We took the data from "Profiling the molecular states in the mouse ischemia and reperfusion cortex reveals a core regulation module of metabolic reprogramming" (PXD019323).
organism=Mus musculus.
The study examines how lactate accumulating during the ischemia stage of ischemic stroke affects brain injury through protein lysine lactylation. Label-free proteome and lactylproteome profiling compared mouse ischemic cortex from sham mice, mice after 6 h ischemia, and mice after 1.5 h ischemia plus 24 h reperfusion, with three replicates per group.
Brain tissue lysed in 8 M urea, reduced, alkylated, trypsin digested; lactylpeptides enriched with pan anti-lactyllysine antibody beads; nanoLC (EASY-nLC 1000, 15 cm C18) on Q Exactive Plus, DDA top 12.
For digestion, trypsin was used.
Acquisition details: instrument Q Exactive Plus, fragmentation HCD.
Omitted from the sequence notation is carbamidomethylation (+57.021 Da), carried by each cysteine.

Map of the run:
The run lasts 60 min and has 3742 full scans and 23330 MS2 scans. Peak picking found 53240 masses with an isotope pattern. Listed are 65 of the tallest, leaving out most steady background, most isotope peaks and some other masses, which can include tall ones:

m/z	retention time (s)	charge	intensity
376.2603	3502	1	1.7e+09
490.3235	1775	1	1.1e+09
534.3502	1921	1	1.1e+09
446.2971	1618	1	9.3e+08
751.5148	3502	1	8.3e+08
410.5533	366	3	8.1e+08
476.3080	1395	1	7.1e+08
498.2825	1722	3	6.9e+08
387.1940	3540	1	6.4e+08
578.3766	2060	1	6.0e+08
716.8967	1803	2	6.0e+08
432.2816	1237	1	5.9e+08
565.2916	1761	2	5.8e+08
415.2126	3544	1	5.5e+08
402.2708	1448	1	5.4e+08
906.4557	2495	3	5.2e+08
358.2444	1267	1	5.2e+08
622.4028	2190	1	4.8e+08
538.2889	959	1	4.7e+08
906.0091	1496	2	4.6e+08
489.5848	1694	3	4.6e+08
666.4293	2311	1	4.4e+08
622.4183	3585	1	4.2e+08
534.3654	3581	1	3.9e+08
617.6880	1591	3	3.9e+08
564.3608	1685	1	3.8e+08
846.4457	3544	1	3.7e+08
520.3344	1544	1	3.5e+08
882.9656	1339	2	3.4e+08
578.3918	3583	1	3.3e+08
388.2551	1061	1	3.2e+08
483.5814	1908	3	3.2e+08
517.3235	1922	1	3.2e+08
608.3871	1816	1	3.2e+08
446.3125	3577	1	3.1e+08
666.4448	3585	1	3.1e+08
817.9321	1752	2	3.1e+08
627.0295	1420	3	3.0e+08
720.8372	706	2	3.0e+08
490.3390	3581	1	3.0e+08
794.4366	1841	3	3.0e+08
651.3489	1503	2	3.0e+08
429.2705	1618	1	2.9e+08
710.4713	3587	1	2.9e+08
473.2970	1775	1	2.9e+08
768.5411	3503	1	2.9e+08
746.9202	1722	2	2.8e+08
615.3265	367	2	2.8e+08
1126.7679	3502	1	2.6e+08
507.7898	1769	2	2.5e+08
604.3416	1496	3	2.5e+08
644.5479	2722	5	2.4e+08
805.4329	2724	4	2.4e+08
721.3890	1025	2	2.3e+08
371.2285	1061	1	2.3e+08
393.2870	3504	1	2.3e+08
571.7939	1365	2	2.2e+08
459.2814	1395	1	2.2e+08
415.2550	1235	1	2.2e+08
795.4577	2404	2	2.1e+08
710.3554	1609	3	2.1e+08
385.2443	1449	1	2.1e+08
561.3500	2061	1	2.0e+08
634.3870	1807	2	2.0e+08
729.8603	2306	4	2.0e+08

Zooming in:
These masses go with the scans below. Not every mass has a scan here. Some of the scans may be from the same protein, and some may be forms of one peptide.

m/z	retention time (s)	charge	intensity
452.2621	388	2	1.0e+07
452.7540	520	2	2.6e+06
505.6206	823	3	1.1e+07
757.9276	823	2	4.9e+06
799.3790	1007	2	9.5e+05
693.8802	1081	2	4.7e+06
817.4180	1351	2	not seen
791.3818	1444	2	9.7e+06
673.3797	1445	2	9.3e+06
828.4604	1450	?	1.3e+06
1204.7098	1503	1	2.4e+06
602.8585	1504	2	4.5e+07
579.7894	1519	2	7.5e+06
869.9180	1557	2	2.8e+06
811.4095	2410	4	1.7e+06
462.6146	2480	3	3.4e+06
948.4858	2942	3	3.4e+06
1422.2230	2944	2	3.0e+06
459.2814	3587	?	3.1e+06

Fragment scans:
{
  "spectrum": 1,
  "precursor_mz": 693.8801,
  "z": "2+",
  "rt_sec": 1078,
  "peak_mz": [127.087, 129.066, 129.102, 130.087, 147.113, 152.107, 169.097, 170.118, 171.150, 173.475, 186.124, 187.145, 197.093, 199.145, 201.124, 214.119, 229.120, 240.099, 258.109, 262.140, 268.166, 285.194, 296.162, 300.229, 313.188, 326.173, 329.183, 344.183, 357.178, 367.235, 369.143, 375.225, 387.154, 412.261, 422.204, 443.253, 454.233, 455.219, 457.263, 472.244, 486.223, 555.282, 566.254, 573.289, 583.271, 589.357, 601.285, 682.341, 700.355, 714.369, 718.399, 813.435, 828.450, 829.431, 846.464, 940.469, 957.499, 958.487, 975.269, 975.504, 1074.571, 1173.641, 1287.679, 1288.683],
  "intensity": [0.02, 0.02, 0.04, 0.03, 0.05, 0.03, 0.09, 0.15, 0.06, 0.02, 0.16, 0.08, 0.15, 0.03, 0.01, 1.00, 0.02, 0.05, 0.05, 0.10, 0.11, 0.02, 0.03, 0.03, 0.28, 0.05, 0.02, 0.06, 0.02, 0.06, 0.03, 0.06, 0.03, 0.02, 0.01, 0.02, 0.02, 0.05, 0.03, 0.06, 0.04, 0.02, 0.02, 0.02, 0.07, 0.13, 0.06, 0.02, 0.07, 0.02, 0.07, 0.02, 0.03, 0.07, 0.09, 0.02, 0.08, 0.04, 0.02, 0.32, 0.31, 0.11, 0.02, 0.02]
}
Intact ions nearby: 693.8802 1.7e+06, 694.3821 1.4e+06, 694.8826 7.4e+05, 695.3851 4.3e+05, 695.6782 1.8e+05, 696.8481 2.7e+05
Shortlist:
  VNVVEQEK(+86.04)IDK (prob. 90%)
What each peak is:
147.113 y1
262.140 y2
375.225 y3
589.357 y4
718.399 y5
846.464 y6
975.504 y7
1074.571 y8
1173.641 y9
1287.679 y10
214.119 b2
313.188 b3
412.261 b4
129.102 y1-18
130.087 y1-17
828.450 y6-18
829.431 y6-17
957.499 y7-18
197.093 b2-17
296.162 b3-17
186.124 a2
285.194 a3
171.150 int VV-28
199.145 int VV
201.124 int VE-28
229.120 int VE
240.099 int EQ-18
258.109 int EQ
326.173 int EK(+86.04)-18
344.183 int EK(+86.04)
357.178 int VEQ
369.143 int EQE-18
387.154 int EQE
443.253 int K(+86.04)ID
454.233 int QEK(+86.04)-18
472.244 int QEK(+86.04)
486.223 int VEQE
601.285 int EQEK(+86.04)
1288.683 y10+i

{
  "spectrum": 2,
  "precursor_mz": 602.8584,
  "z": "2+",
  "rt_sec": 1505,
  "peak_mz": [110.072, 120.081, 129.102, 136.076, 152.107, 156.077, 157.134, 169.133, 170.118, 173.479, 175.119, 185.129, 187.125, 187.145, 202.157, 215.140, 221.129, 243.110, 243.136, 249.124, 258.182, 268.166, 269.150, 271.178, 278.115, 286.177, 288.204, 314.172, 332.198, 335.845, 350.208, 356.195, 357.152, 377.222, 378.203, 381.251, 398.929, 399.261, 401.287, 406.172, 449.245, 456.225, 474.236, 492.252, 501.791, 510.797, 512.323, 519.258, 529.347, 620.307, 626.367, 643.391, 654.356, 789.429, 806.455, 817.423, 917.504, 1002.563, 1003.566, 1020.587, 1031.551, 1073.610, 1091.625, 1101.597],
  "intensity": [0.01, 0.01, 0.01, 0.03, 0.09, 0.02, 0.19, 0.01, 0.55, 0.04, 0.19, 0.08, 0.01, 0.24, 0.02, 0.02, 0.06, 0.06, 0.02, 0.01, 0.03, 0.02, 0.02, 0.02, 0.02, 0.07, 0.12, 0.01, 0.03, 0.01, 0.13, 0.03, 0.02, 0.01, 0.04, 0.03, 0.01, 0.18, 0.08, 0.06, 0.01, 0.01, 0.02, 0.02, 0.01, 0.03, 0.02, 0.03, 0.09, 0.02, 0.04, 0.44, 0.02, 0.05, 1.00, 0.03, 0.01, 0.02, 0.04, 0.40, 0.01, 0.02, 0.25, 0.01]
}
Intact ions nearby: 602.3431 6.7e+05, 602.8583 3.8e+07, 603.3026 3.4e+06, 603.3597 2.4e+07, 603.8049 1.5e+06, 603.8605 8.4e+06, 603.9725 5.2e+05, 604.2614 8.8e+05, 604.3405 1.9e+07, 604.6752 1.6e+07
Shortlist:
  LAK(+86.04)YNQILR (prob. 90%)
What each peak is:
175.119 y1
288.204 y2
401.287 y3
529.347 y4
643.391 y5
806.455 y6
1020.587 y7
510.797 y7(2+)
1091.625 y8
185.129 b2
399.261 b3
917.504 b7
271.178 y2-17
512.323 y4-17
626.367 y5-17
789.429 y6-17
1003.566 y7-17
381.251 b3-18
157.134 a2
243.110 int NQ
258.182 int AK(+86.04)-28
278.115 int YN
286.177 int AK(+86.04)
350.208 int K(+86.04)Y-28
356.195 int NQI
378.203 int K(+86.04)Y
406.172 int YNQ
519.258 int YNQI
620.307 int K(+86.04)YNQ
136.076 imm. Y

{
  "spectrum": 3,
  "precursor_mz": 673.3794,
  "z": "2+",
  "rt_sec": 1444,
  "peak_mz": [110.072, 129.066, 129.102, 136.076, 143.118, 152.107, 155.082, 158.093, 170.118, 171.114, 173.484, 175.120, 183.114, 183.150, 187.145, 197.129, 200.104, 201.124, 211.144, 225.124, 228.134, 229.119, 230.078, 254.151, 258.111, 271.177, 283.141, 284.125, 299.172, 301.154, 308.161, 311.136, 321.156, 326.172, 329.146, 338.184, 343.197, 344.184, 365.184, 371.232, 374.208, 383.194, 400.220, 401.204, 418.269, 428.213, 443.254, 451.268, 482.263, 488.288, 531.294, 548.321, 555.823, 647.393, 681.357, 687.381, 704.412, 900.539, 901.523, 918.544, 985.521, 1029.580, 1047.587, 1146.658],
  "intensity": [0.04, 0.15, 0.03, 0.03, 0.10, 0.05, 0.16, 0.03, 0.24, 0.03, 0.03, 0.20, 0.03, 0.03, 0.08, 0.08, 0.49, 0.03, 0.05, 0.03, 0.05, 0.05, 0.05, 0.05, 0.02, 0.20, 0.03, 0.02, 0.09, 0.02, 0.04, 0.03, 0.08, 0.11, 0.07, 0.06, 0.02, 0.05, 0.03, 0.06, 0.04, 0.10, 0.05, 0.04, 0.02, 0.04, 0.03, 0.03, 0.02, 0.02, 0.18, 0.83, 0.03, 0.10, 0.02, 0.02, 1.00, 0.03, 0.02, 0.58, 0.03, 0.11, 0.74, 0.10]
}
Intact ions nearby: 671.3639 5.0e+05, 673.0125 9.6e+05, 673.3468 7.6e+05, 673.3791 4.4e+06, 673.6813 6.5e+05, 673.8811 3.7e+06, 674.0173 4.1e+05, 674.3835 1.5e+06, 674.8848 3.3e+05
Shortlist:
  AGAVEK(+86.04)GVPLYR (prob. 90%)
What each peak is:
175.120 y1
338.184 y2
451.268 y3
548.321 y4
647.393 y5
704.412 y6
918.544 y7
1047.587 y8
1146.658 y9
129.066 b2
200.104 b3
299.172 b4
428.213 b5
158.093 y1-17
321.156 y2-17
531.294 y4-17
687.381 y6-17
901.523 y7-17
1029.580 y8-18
681.357 b7-18
271.177 a4
400.220 a5
143.118 int AV-28
171.114 int AV
183.150 int PL-28
197.129 int VP
201.124 int VE-28
211.144 int PL
228.134 int GAV
229.119 int VE
254.151 int GVP
326.172 int EK(+86.04)-18
344.184 int EK(+86.04)
371.232 int K(+86.04)GV
374.208 int PLY
383.194 int EK(+86.04)G-18
401.204 int EK(+86.04)G
443.254 int VEK(+86.04)
136.076 imm. Y

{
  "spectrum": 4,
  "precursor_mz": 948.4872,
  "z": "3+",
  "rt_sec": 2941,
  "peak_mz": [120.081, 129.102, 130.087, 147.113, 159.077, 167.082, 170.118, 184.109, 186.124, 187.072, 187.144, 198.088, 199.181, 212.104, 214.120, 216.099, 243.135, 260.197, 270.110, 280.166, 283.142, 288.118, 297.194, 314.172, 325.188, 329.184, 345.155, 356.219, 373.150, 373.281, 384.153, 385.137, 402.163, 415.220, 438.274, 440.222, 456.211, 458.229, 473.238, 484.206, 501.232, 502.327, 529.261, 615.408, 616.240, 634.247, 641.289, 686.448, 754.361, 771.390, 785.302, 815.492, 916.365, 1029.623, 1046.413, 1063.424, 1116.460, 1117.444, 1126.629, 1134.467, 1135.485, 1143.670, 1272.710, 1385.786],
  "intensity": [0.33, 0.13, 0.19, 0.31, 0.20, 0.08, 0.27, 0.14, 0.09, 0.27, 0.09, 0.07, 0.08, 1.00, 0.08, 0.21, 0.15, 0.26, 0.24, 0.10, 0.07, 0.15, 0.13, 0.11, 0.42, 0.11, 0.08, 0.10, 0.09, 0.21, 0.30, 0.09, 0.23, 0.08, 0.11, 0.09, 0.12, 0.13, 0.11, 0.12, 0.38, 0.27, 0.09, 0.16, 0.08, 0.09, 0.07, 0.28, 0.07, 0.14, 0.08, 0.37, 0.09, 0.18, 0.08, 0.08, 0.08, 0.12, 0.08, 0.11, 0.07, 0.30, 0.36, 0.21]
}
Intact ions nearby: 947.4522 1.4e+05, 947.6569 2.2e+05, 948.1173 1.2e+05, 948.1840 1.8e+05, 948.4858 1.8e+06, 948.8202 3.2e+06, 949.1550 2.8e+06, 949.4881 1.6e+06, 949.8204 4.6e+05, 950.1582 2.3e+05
Shortlist:
  DATNVGDEGGFAPNILENK(+86.04)EALELLK (prob. 90%)
What each peak is:
147.113 y1
260.197 y2
373.281 y3
187.144 y3(2+)
502.327 y4
615.408 y5
686.448 y6
815.492 y7
1029.623 y8
1143.670 y9
1272.710 y10
1385.786 y11
187.072 b2
288.118 b3
402.163 b4
501.232 b5
916.365 b10
1063.424 b11
1134.467 b12
129.102 y1-18
130.087 y1-17
1126.629 y9-17
270.110 b3-18
384.153 b4-18
385.137 b4-17
484.206 b5-17
785.302 b8-17
1046.413 b11-17
1116.460 b12-18
1117.444 b12-17
159.077 a2
473.238 a5
184.109 int PN-28
186.124 int NV-28
198.088 int TN-18
212.104 int PN
214.120 int NV
216.099 int TN
243.135 int LE
283.142 int APN
314.172 int EAL
325.188 int PNI
329.184 int NK(+86.04)
356.219 int ILE
415.220 int K(+86.04)EA
438.274 int PNIL
458.229 int ENK(+86.04)
529.261 int NK(+86.04)EA
120.081 imm. F

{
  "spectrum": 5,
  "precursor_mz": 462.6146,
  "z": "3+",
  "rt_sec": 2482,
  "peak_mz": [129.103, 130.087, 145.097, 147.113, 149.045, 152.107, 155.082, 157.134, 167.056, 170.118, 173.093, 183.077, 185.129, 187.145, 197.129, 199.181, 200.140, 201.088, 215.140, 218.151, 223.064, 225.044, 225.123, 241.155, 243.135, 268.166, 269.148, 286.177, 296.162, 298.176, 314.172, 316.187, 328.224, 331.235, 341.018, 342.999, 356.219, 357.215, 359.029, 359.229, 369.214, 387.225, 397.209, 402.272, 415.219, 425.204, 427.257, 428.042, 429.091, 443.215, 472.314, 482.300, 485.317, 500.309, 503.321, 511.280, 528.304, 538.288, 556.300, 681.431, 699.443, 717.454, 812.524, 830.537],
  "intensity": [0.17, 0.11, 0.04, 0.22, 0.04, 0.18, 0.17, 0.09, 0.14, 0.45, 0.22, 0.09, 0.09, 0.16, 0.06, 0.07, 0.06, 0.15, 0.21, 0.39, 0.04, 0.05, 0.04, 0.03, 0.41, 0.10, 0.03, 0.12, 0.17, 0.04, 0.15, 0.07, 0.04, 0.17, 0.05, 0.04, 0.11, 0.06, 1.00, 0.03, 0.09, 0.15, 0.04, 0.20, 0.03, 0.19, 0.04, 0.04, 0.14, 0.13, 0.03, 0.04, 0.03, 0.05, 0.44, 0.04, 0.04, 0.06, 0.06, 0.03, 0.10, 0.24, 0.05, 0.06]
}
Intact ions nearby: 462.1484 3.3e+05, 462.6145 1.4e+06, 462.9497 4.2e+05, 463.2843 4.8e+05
Shortlist:
  EALELLK(+86.04)TAIAK (prob. 90%)
What each peak is:
147.113 y1
218.151 y2
331.235 y3
402.272 y4
503.321 y5
717.454 y6
359.229 y6(2+)
830.537 y7
472.314 y8(2+)
201.088 b2
314.172 b3
443.215 b4
556.300 b5
528.304 b9(2+)
129.103 y1-18
130.087 y1-17
200.140 y2-18
699.443 y6-18
812.524 y7-18
183.077 b2-18
296.162 b3-18
425.204 b4-18
538.288 b5-18
173.093 a2
286.177 a3
415.219 a4
157.134 int AL-28
185.129 int AL
215.140 int LE-28
225.123 int LE-18
243.135 int LE
298.176 int K(+86.04)T-18
316.187 int K(+86.04)T
328.224 int LK(+86.04)
356.219 int LEL
357.215 int TAIA
369.214 int K(+86.04)TA-18
387.225 int K(+86.04)TA
427.257 int ALEL
500.309 int LK(+86.04)TA

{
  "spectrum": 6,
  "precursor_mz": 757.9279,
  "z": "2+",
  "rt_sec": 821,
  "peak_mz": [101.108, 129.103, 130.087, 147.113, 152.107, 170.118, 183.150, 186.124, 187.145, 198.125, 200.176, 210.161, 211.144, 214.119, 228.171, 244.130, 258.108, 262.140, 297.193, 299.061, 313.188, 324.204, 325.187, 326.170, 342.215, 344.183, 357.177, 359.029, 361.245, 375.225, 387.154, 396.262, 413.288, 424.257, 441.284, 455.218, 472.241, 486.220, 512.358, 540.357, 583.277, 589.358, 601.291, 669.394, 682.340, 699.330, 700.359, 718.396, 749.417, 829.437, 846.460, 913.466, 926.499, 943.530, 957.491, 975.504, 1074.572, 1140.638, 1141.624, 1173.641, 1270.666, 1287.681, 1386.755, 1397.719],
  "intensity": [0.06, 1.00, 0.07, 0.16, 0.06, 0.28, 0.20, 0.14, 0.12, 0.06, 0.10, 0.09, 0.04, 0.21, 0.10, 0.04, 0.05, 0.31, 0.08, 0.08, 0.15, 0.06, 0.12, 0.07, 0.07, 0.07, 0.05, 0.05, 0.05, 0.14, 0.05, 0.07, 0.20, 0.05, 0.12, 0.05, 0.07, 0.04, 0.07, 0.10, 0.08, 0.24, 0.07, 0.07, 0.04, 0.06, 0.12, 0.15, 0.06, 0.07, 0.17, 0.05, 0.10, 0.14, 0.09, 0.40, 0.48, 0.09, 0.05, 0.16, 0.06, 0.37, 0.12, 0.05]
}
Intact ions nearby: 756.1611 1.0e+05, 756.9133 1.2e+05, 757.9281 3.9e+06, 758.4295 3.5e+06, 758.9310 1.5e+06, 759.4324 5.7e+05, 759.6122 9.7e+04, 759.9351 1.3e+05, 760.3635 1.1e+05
Relative to scan 1, the neutral mass is about 128.10 Da heavier. Shared peaks include that scan's y3, y4, y5, y6, y7, y8, y9 and y10. Shifted by that mass: that scan's b2 to 342.215 (b3 here), b3 to 441.284 (b4 here), b4 to 540.357 (b5 here).
Shortlist:
  KVNVVEQEK(+86.04)IDK (prob. 90%)
What each peak is:
147.113 y1
262.140 y2
375.225 y3
589.358 y4
718.396 y5
846.460 y6
975.504 y7
1074.572 y8
1173.641 y9
1287.681 y10
1386.755 y11
228.171 b2
342.215 b3
441.284 b4
540.357 b5
669.394 b6
926.499 b8
1140.638 b9
129.103 y1-18
130.087 y1-17
244.130 y2-18
829.437 y6-17
957.491 y7-18
1270.666 y10-17
210.161 b2-18
211.144 b2-17
324.204 b3-18
325.187 b3-17
424.257 b4-17
101.108 a1
200.176 a2
413.288 a4
512.358 a5
749.417 p-17(2+)
186.124 int VN-28
214.119 int VN
258.108 int EQ
313.188 int VNV
326.170 int EK(+86.04)-18
344.183 int EK(+86.04)
357.177 int VEQ
387.154 int EQE
472.241 int QEK(+86.04)
486.220 int VEQE

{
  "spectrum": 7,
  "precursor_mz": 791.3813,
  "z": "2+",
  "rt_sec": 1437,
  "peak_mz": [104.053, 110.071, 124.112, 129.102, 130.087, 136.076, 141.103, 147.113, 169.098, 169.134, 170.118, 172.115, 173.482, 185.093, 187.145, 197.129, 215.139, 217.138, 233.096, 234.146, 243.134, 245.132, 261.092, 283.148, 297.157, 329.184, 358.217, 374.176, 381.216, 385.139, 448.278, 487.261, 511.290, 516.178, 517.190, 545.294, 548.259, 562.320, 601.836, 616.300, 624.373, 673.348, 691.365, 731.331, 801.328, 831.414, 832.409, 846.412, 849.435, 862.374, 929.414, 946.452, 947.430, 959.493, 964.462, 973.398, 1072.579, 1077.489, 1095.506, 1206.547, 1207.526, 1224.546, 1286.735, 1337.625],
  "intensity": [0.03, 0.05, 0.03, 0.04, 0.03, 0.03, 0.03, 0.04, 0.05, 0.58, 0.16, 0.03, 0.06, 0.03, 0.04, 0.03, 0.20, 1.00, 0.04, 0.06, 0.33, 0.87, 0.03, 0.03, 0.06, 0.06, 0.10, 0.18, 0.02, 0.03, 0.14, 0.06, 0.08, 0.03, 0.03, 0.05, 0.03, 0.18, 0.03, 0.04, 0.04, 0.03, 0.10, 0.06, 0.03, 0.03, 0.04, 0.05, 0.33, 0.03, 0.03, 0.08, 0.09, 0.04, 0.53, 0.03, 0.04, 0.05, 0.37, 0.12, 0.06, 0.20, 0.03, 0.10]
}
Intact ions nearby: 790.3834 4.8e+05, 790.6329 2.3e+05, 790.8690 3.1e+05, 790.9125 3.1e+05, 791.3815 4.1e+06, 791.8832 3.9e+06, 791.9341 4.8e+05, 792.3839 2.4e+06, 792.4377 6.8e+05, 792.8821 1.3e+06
Shortlist:
  LMIEMDGTENK(+86.04)SK (prob. 90%)
What each peak is:
147.113 y1
234.146 y2
448.278 y3
562.320 y4
691.365 y5
849.435 y7
964.462 y8
1095.506 y9
548.259 y9(2+)
1224.546 y10
1337.625 y11
245.132 b2
358.217 b3
487.261 b4
129.102 y1-18
130.087 y1-17
545.294 y4-17
673.348 y5-18
832.409 y7-17
946.452 y8-18
947.430 y8-17
1077.489 y9-18
1207.526 y10-17
217.138 a2
215.139 int IE-28
233.096 int EM-28
243.134 int IE
261.092 int EM
329.184 int NK(+86.04)
374.176 int MIE
104.053 imm. M

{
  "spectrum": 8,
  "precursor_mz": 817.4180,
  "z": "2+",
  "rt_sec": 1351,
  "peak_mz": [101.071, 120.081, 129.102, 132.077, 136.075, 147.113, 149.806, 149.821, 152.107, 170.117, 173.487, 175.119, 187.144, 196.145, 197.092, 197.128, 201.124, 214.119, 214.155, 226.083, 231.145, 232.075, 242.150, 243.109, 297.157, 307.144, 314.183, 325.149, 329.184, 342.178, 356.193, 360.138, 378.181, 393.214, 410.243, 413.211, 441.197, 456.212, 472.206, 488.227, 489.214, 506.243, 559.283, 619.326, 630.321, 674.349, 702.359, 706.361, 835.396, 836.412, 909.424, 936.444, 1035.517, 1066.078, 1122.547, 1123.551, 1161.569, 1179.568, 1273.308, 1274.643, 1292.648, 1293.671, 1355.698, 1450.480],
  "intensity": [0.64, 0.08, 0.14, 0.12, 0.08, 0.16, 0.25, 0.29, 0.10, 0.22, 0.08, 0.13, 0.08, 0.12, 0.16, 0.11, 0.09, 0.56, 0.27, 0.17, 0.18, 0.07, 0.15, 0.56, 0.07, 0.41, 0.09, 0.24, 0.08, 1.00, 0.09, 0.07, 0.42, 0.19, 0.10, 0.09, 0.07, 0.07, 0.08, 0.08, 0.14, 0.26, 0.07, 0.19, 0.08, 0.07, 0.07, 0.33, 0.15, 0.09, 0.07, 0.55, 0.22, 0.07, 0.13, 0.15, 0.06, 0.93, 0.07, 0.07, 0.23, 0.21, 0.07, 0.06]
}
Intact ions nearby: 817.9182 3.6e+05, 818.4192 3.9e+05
Shortlist:
  VNQIGSVTESLQACK (prob. 85%)
  VNQIGSVTESIQACK (prob. 15%)
What each peak is for the leading candidate:
147.113 y1
307.144 y2
378.181 y3
506.243 y4
619.326 y5
706.361 y6
835.396 y7
936.444 y8
1035.517 y9
1122.547 y10
1179.568 y11
1292.648 y12
214.119 b2
342.178 b3
129.102 y1-18
488.227 y4-18
489.214 y4-17
1161.569 y11-18
1274.643 y12-18
197.092 b2-17
325.149 b3-17
314.183 a3
201.124 int VT
214.155 int QI-28
232.075 int AC
242.150 int QI
243.109 int NQ
329.184 int SLQ
356.193 int NQI
101.071 imm. Q
1123.551 y10+i

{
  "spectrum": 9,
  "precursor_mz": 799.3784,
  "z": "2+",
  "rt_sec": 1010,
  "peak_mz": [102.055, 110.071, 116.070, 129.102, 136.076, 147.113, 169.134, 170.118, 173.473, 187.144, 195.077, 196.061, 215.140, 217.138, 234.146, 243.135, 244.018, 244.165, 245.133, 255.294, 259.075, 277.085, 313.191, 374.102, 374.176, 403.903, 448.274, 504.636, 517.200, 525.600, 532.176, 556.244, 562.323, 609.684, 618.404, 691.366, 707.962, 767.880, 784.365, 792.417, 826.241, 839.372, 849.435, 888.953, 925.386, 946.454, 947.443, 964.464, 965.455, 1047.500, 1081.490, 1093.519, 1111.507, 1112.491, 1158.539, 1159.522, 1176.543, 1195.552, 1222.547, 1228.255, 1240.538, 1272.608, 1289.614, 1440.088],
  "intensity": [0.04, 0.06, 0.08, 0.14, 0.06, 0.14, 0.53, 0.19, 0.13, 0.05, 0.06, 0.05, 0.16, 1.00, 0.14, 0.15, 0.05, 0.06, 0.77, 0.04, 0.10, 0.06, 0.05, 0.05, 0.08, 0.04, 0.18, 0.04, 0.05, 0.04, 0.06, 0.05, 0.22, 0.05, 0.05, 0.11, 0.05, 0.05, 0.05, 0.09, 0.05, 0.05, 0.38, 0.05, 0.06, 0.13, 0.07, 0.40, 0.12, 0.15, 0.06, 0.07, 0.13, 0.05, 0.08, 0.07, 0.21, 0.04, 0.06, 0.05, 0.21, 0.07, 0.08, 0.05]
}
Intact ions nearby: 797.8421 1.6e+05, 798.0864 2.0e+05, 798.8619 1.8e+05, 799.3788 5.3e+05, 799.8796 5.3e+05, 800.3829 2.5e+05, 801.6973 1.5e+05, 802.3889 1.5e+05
Compared with scan 7, the neutral mass is about 15.99 Da heavier. The peaks in common include that scan's b2, y1, y2, y3, y4, y5, y7 and y8. Moved by the same mass, divided by the ion's charge: that scan's y9 to 1111.507, y9(2+) to 556.244, y10 to 1240.538.
Shortlist:
  LMIEM(+15.99)DGTENK(+86.04)SK (prob. 90%)
What each peak is:
147.113 y1
234.146 y2
448.274 y3
562.323 y4
691.366 y5
792.417 y6
849.435 y7
964.464 y8
1111.507 y9
556.244 y9(2+)
1240.538 y10
245.133 b2
129.102 y1-18
946.454 y8-18
947.443 y8-17
1047.500 y9-64
1176.543 y10-64
1222.547 y10-18
217.138 a2
215.140 int IE-28
243.135 int IE
259.075 int EM(+15.99)-18
277.085 int EM(+15.99)
374.176 int MIE
102.055 imm. E

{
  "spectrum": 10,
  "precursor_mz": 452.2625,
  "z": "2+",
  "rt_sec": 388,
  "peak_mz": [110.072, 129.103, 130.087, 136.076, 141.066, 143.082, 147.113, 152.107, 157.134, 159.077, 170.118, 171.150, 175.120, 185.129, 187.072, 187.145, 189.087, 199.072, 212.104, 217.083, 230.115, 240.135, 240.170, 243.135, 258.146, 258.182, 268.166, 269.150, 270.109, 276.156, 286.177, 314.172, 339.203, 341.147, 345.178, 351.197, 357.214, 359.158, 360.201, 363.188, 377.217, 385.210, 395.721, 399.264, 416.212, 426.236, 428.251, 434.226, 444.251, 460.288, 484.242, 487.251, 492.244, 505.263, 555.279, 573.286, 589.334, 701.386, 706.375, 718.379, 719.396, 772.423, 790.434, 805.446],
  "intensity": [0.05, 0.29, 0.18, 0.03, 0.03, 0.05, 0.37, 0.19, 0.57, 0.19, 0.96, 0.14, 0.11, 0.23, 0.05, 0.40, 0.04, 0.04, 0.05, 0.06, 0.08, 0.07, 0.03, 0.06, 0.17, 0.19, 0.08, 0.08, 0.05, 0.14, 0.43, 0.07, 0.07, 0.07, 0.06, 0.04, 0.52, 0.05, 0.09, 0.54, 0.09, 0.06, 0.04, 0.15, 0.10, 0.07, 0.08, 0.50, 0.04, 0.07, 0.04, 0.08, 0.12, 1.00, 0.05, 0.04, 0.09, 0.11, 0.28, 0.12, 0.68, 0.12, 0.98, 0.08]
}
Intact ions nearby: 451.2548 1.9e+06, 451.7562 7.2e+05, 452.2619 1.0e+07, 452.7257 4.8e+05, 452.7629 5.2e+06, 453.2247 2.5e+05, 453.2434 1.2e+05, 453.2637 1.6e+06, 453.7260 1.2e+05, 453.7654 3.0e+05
Shortlist:
  IAK(+86.04)AASEK (prob. 90%)
What each peak is:
147.113 y1
276.156 y2
363.188 y3
434.226 y4
505.263 y5
719.396 y6
360.201 y6(2+)
790.434 y7
395.721 y7(2+)
185.129 b2
399.264 b3
129.103 y1-18
130.087 y1-17
258.146 y2-18
345.178 y3-18
416.212 y4-18
487.251 y5-18
701.386 y6-18
351.197 y6-18(2+)
772.423 y7-18
157.134 a2
141.066 int AS-18
143.082 int AA
159.077 int AS
189.087 int SE-28
199.072 int SE-18
212.104 int AAS-18
217.083 int SE
230.115 int AAS
258.182 int AK(+86.04)-28
286.177 int AK(+86.04)
357.214 int AK(+86.04)A
359.158 int AASE
428.251 int AK(+86.04)AA

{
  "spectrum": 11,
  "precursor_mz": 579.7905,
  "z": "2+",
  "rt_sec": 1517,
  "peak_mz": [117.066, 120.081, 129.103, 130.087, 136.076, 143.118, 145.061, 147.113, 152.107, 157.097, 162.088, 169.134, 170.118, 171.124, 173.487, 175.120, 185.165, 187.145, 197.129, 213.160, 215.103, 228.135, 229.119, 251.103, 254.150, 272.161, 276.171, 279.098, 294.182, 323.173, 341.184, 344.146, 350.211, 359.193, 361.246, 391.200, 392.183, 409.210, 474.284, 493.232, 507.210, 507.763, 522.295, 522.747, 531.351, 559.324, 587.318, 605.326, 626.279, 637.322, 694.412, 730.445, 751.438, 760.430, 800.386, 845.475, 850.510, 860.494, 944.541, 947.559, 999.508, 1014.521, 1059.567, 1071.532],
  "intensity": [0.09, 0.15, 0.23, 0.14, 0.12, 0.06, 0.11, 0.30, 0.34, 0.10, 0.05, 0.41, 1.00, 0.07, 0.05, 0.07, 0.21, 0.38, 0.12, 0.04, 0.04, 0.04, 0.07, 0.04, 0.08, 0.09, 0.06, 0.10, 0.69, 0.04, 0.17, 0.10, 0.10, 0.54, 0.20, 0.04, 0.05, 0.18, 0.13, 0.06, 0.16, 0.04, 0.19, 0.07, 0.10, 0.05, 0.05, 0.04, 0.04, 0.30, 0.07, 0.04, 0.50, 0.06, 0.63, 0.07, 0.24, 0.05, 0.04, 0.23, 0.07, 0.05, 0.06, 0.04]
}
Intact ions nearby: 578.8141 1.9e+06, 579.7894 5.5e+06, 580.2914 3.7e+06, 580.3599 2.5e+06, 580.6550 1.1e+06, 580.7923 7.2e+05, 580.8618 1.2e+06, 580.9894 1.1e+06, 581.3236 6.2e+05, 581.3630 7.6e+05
Shortlist:
  SGK(+86.04)YDLDFK (prob. 90%)
What each peak is:
147.113 y1
294.182 y2
409.210 y3
522.295 y4
637.322 y5
800.386 y6
1014.521 y7
507.763 y7(2+)
1071.532 y8
145.061 b2
359.193 b3
129.103 y1-18
130.087 y1-17
276.171 y2-18
391.200 y3-18
392.183 y3-17
341.184 b3-18
117.066 a2
344.146 int DLD
493.232 int K(+86.04)YD
507.210 int YDLD
120.081 imm. F
136.076 imm. Y

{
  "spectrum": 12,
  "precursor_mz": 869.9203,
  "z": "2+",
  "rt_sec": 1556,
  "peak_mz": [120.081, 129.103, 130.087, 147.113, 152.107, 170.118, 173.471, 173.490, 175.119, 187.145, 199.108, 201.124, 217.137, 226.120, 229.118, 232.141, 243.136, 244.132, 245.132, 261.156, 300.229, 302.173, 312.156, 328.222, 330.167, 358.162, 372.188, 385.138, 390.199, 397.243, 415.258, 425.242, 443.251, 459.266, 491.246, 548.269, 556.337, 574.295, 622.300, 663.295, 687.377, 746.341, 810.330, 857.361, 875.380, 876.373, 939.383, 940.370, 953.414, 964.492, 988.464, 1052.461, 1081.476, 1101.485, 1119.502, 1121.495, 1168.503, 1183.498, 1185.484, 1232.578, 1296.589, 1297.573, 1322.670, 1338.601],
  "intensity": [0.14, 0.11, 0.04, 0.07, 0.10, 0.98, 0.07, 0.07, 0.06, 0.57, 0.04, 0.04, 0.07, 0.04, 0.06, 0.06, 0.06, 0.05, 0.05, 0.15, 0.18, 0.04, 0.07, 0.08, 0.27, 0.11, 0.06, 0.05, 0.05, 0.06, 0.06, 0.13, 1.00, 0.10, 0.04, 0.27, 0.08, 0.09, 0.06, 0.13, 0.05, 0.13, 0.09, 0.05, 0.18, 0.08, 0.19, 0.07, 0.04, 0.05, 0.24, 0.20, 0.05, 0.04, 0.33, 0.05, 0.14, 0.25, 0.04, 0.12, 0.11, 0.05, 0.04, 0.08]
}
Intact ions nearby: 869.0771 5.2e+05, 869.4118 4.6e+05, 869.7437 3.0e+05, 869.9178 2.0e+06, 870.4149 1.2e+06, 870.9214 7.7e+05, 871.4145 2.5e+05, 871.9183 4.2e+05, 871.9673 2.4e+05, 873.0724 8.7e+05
Shortlist:
  IDK(+86.04)LMIEM(+15.99)DGTENK (prob. 90%)
What each peak is:
147.113 y1
261.156 y2
390.199 y3
491.246 y4
548.269 y5
663.295 y6
810.330 y7
939.383 y8
1052.461 y9
1183.498 y10
1296.589 y11
229.118 b2
443.251 b3
556.337 b4
687.377 b5
129.103 y1-18
130.087 y1-17
244.132 y2-17
372.188 y3-18
875.380 y8-64
988.464 y9-64
1119.502 y10-64
1232.578 y11-64
425.242 b3-18
201.124 a2
415.258 a3
459.266 int K(+86.04)LM
574.295 int DK(+86.04)LM

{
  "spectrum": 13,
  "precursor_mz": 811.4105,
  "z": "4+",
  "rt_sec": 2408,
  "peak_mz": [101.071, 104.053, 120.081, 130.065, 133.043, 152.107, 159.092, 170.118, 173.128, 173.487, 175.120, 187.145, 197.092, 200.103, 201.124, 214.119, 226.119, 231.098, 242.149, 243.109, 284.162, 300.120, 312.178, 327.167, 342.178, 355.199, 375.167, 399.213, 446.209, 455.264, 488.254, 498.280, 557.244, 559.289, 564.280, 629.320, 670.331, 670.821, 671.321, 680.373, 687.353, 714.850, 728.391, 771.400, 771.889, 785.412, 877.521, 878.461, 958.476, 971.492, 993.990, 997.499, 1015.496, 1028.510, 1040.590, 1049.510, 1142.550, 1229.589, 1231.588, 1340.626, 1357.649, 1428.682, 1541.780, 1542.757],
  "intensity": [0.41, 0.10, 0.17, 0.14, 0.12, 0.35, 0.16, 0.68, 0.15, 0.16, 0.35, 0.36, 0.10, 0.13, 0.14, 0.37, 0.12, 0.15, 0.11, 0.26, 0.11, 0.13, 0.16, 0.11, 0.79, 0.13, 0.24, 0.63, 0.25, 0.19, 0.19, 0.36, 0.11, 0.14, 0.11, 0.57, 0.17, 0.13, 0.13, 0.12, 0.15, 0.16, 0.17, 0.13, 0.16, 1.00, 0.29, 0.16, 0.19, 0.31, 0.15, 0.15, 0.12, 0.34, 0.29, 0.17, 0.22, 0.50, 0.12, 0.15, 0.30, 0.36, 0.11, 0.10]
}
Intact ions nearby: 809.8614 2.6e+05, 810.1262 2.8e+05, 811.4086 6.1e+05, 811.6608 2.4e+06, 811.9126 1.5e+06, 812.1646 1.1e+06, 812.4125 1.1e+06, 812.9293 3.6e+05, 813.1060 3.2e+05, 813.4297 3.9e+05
Shortlist:
  VNQIGSVTESLQACK(+86.04)LAQSNGWGVMVSHR (prob. 60%)
  VNQIGSVTESIQACK(+86.04)LAQSNGWGVMVSHR (prob. 30%)
What each peak is for the leading candidate:
175.120 y1
312.178 y2
399.213 y3
498.280 y4
629.320 y5
728.391 y6
785.412 y7
971.492 y8
1028.510 y9
1142.550 y10
1229.589 y11
1357.649 y12
1428.682 y13
714.850 y13(2+)
1541.780 y14
771.400 y14(2+)
878.461 y15(2+)
958.476 y16(2+)
993.990 y17(2+)
214.119 b2
342.178 b3
455.264 b4
1015.496 b10
1340.626 y12-17
670.331 y12-18(2+)
670.821 y12-17(2+)
1049.510 y18-17(2+)
197.092 b2-17
680.373 b7-18
997.499 b10-18
173.128 int VT-28
200.103 int QA
201.124 int VT
231.098 int TE
242.149 int QI
243.109 int NQ
446.209 int ACK(+86.04)
488.254 int CK(+86.04)L
101.071 imm. Q
104.053 imm. M
133.043 imm. C(cam)
159.092 imm. W
671.321 y12-17(2+)+i

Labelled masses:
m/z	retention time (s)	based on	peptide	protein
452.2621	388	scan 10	IAK(+86.04)AASEK	Eno1
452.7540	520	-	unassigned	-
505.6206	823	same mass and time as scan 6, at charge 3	KVNVVEQEK(+86.04)IDK	Eno1
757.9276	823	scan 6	KVNVVEQEK(+86.04)IDK	Eno1
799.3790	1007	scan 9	LMIEM(+15.99)DGTENK(+86.04)SK	Eno1
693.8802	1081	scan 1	VNVVEQEK(+86.04)IDK	Eno1
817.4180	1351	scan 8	VNQIGSVTESLQACK	Eno1 (or a close relative)
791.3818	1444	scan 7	LMIEMDGTENK(+86.04)SK	Eno1
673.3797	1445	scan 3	AGAVEK(+86.04)GVPLYR	Eno1
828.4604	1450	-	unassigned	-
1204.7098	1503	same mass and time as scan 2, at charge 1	LAK(+86.04)YNQILR	Eno1
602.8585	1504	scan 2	LAK(+86.04)YNQILR	Eno1
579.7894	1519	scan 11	SGK(+86.04)YDLDFK	Eno1
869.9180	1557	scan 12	IDK(+86.04)LMIEM(+15.99)DGTENK	Eno1
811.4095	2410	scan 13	VNQIGSVTESLQACK(+86.04)LAQSNGWGVMVSHR (I or L uncertain)	Eno1 (or a close relative)
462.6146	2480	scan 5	EALELLK(+86.04)TAIAK	Eno1
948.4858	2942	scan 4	DATNVGDEGGFAPNILENK(+86.04)EALELLK	Eno1
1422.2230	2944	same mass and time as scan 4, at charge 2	DATNVGDEGGFAPNILENK(+86.04)EALELLK	Eno1
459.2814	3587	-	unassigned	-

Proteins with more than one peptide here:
- Scans 1, 2, 3, 4, 5, 6, 7, 8, 9, 10, 11, 12 and 13: 12 peptides of Alpha-enolase (Eno1, P17182). These scans cover residues 81-105, 121-132, 203-233, 254-262, 328-335, 344-372 and 404-412 of its 434 residues. 2 of the peptides could also come from a close relative.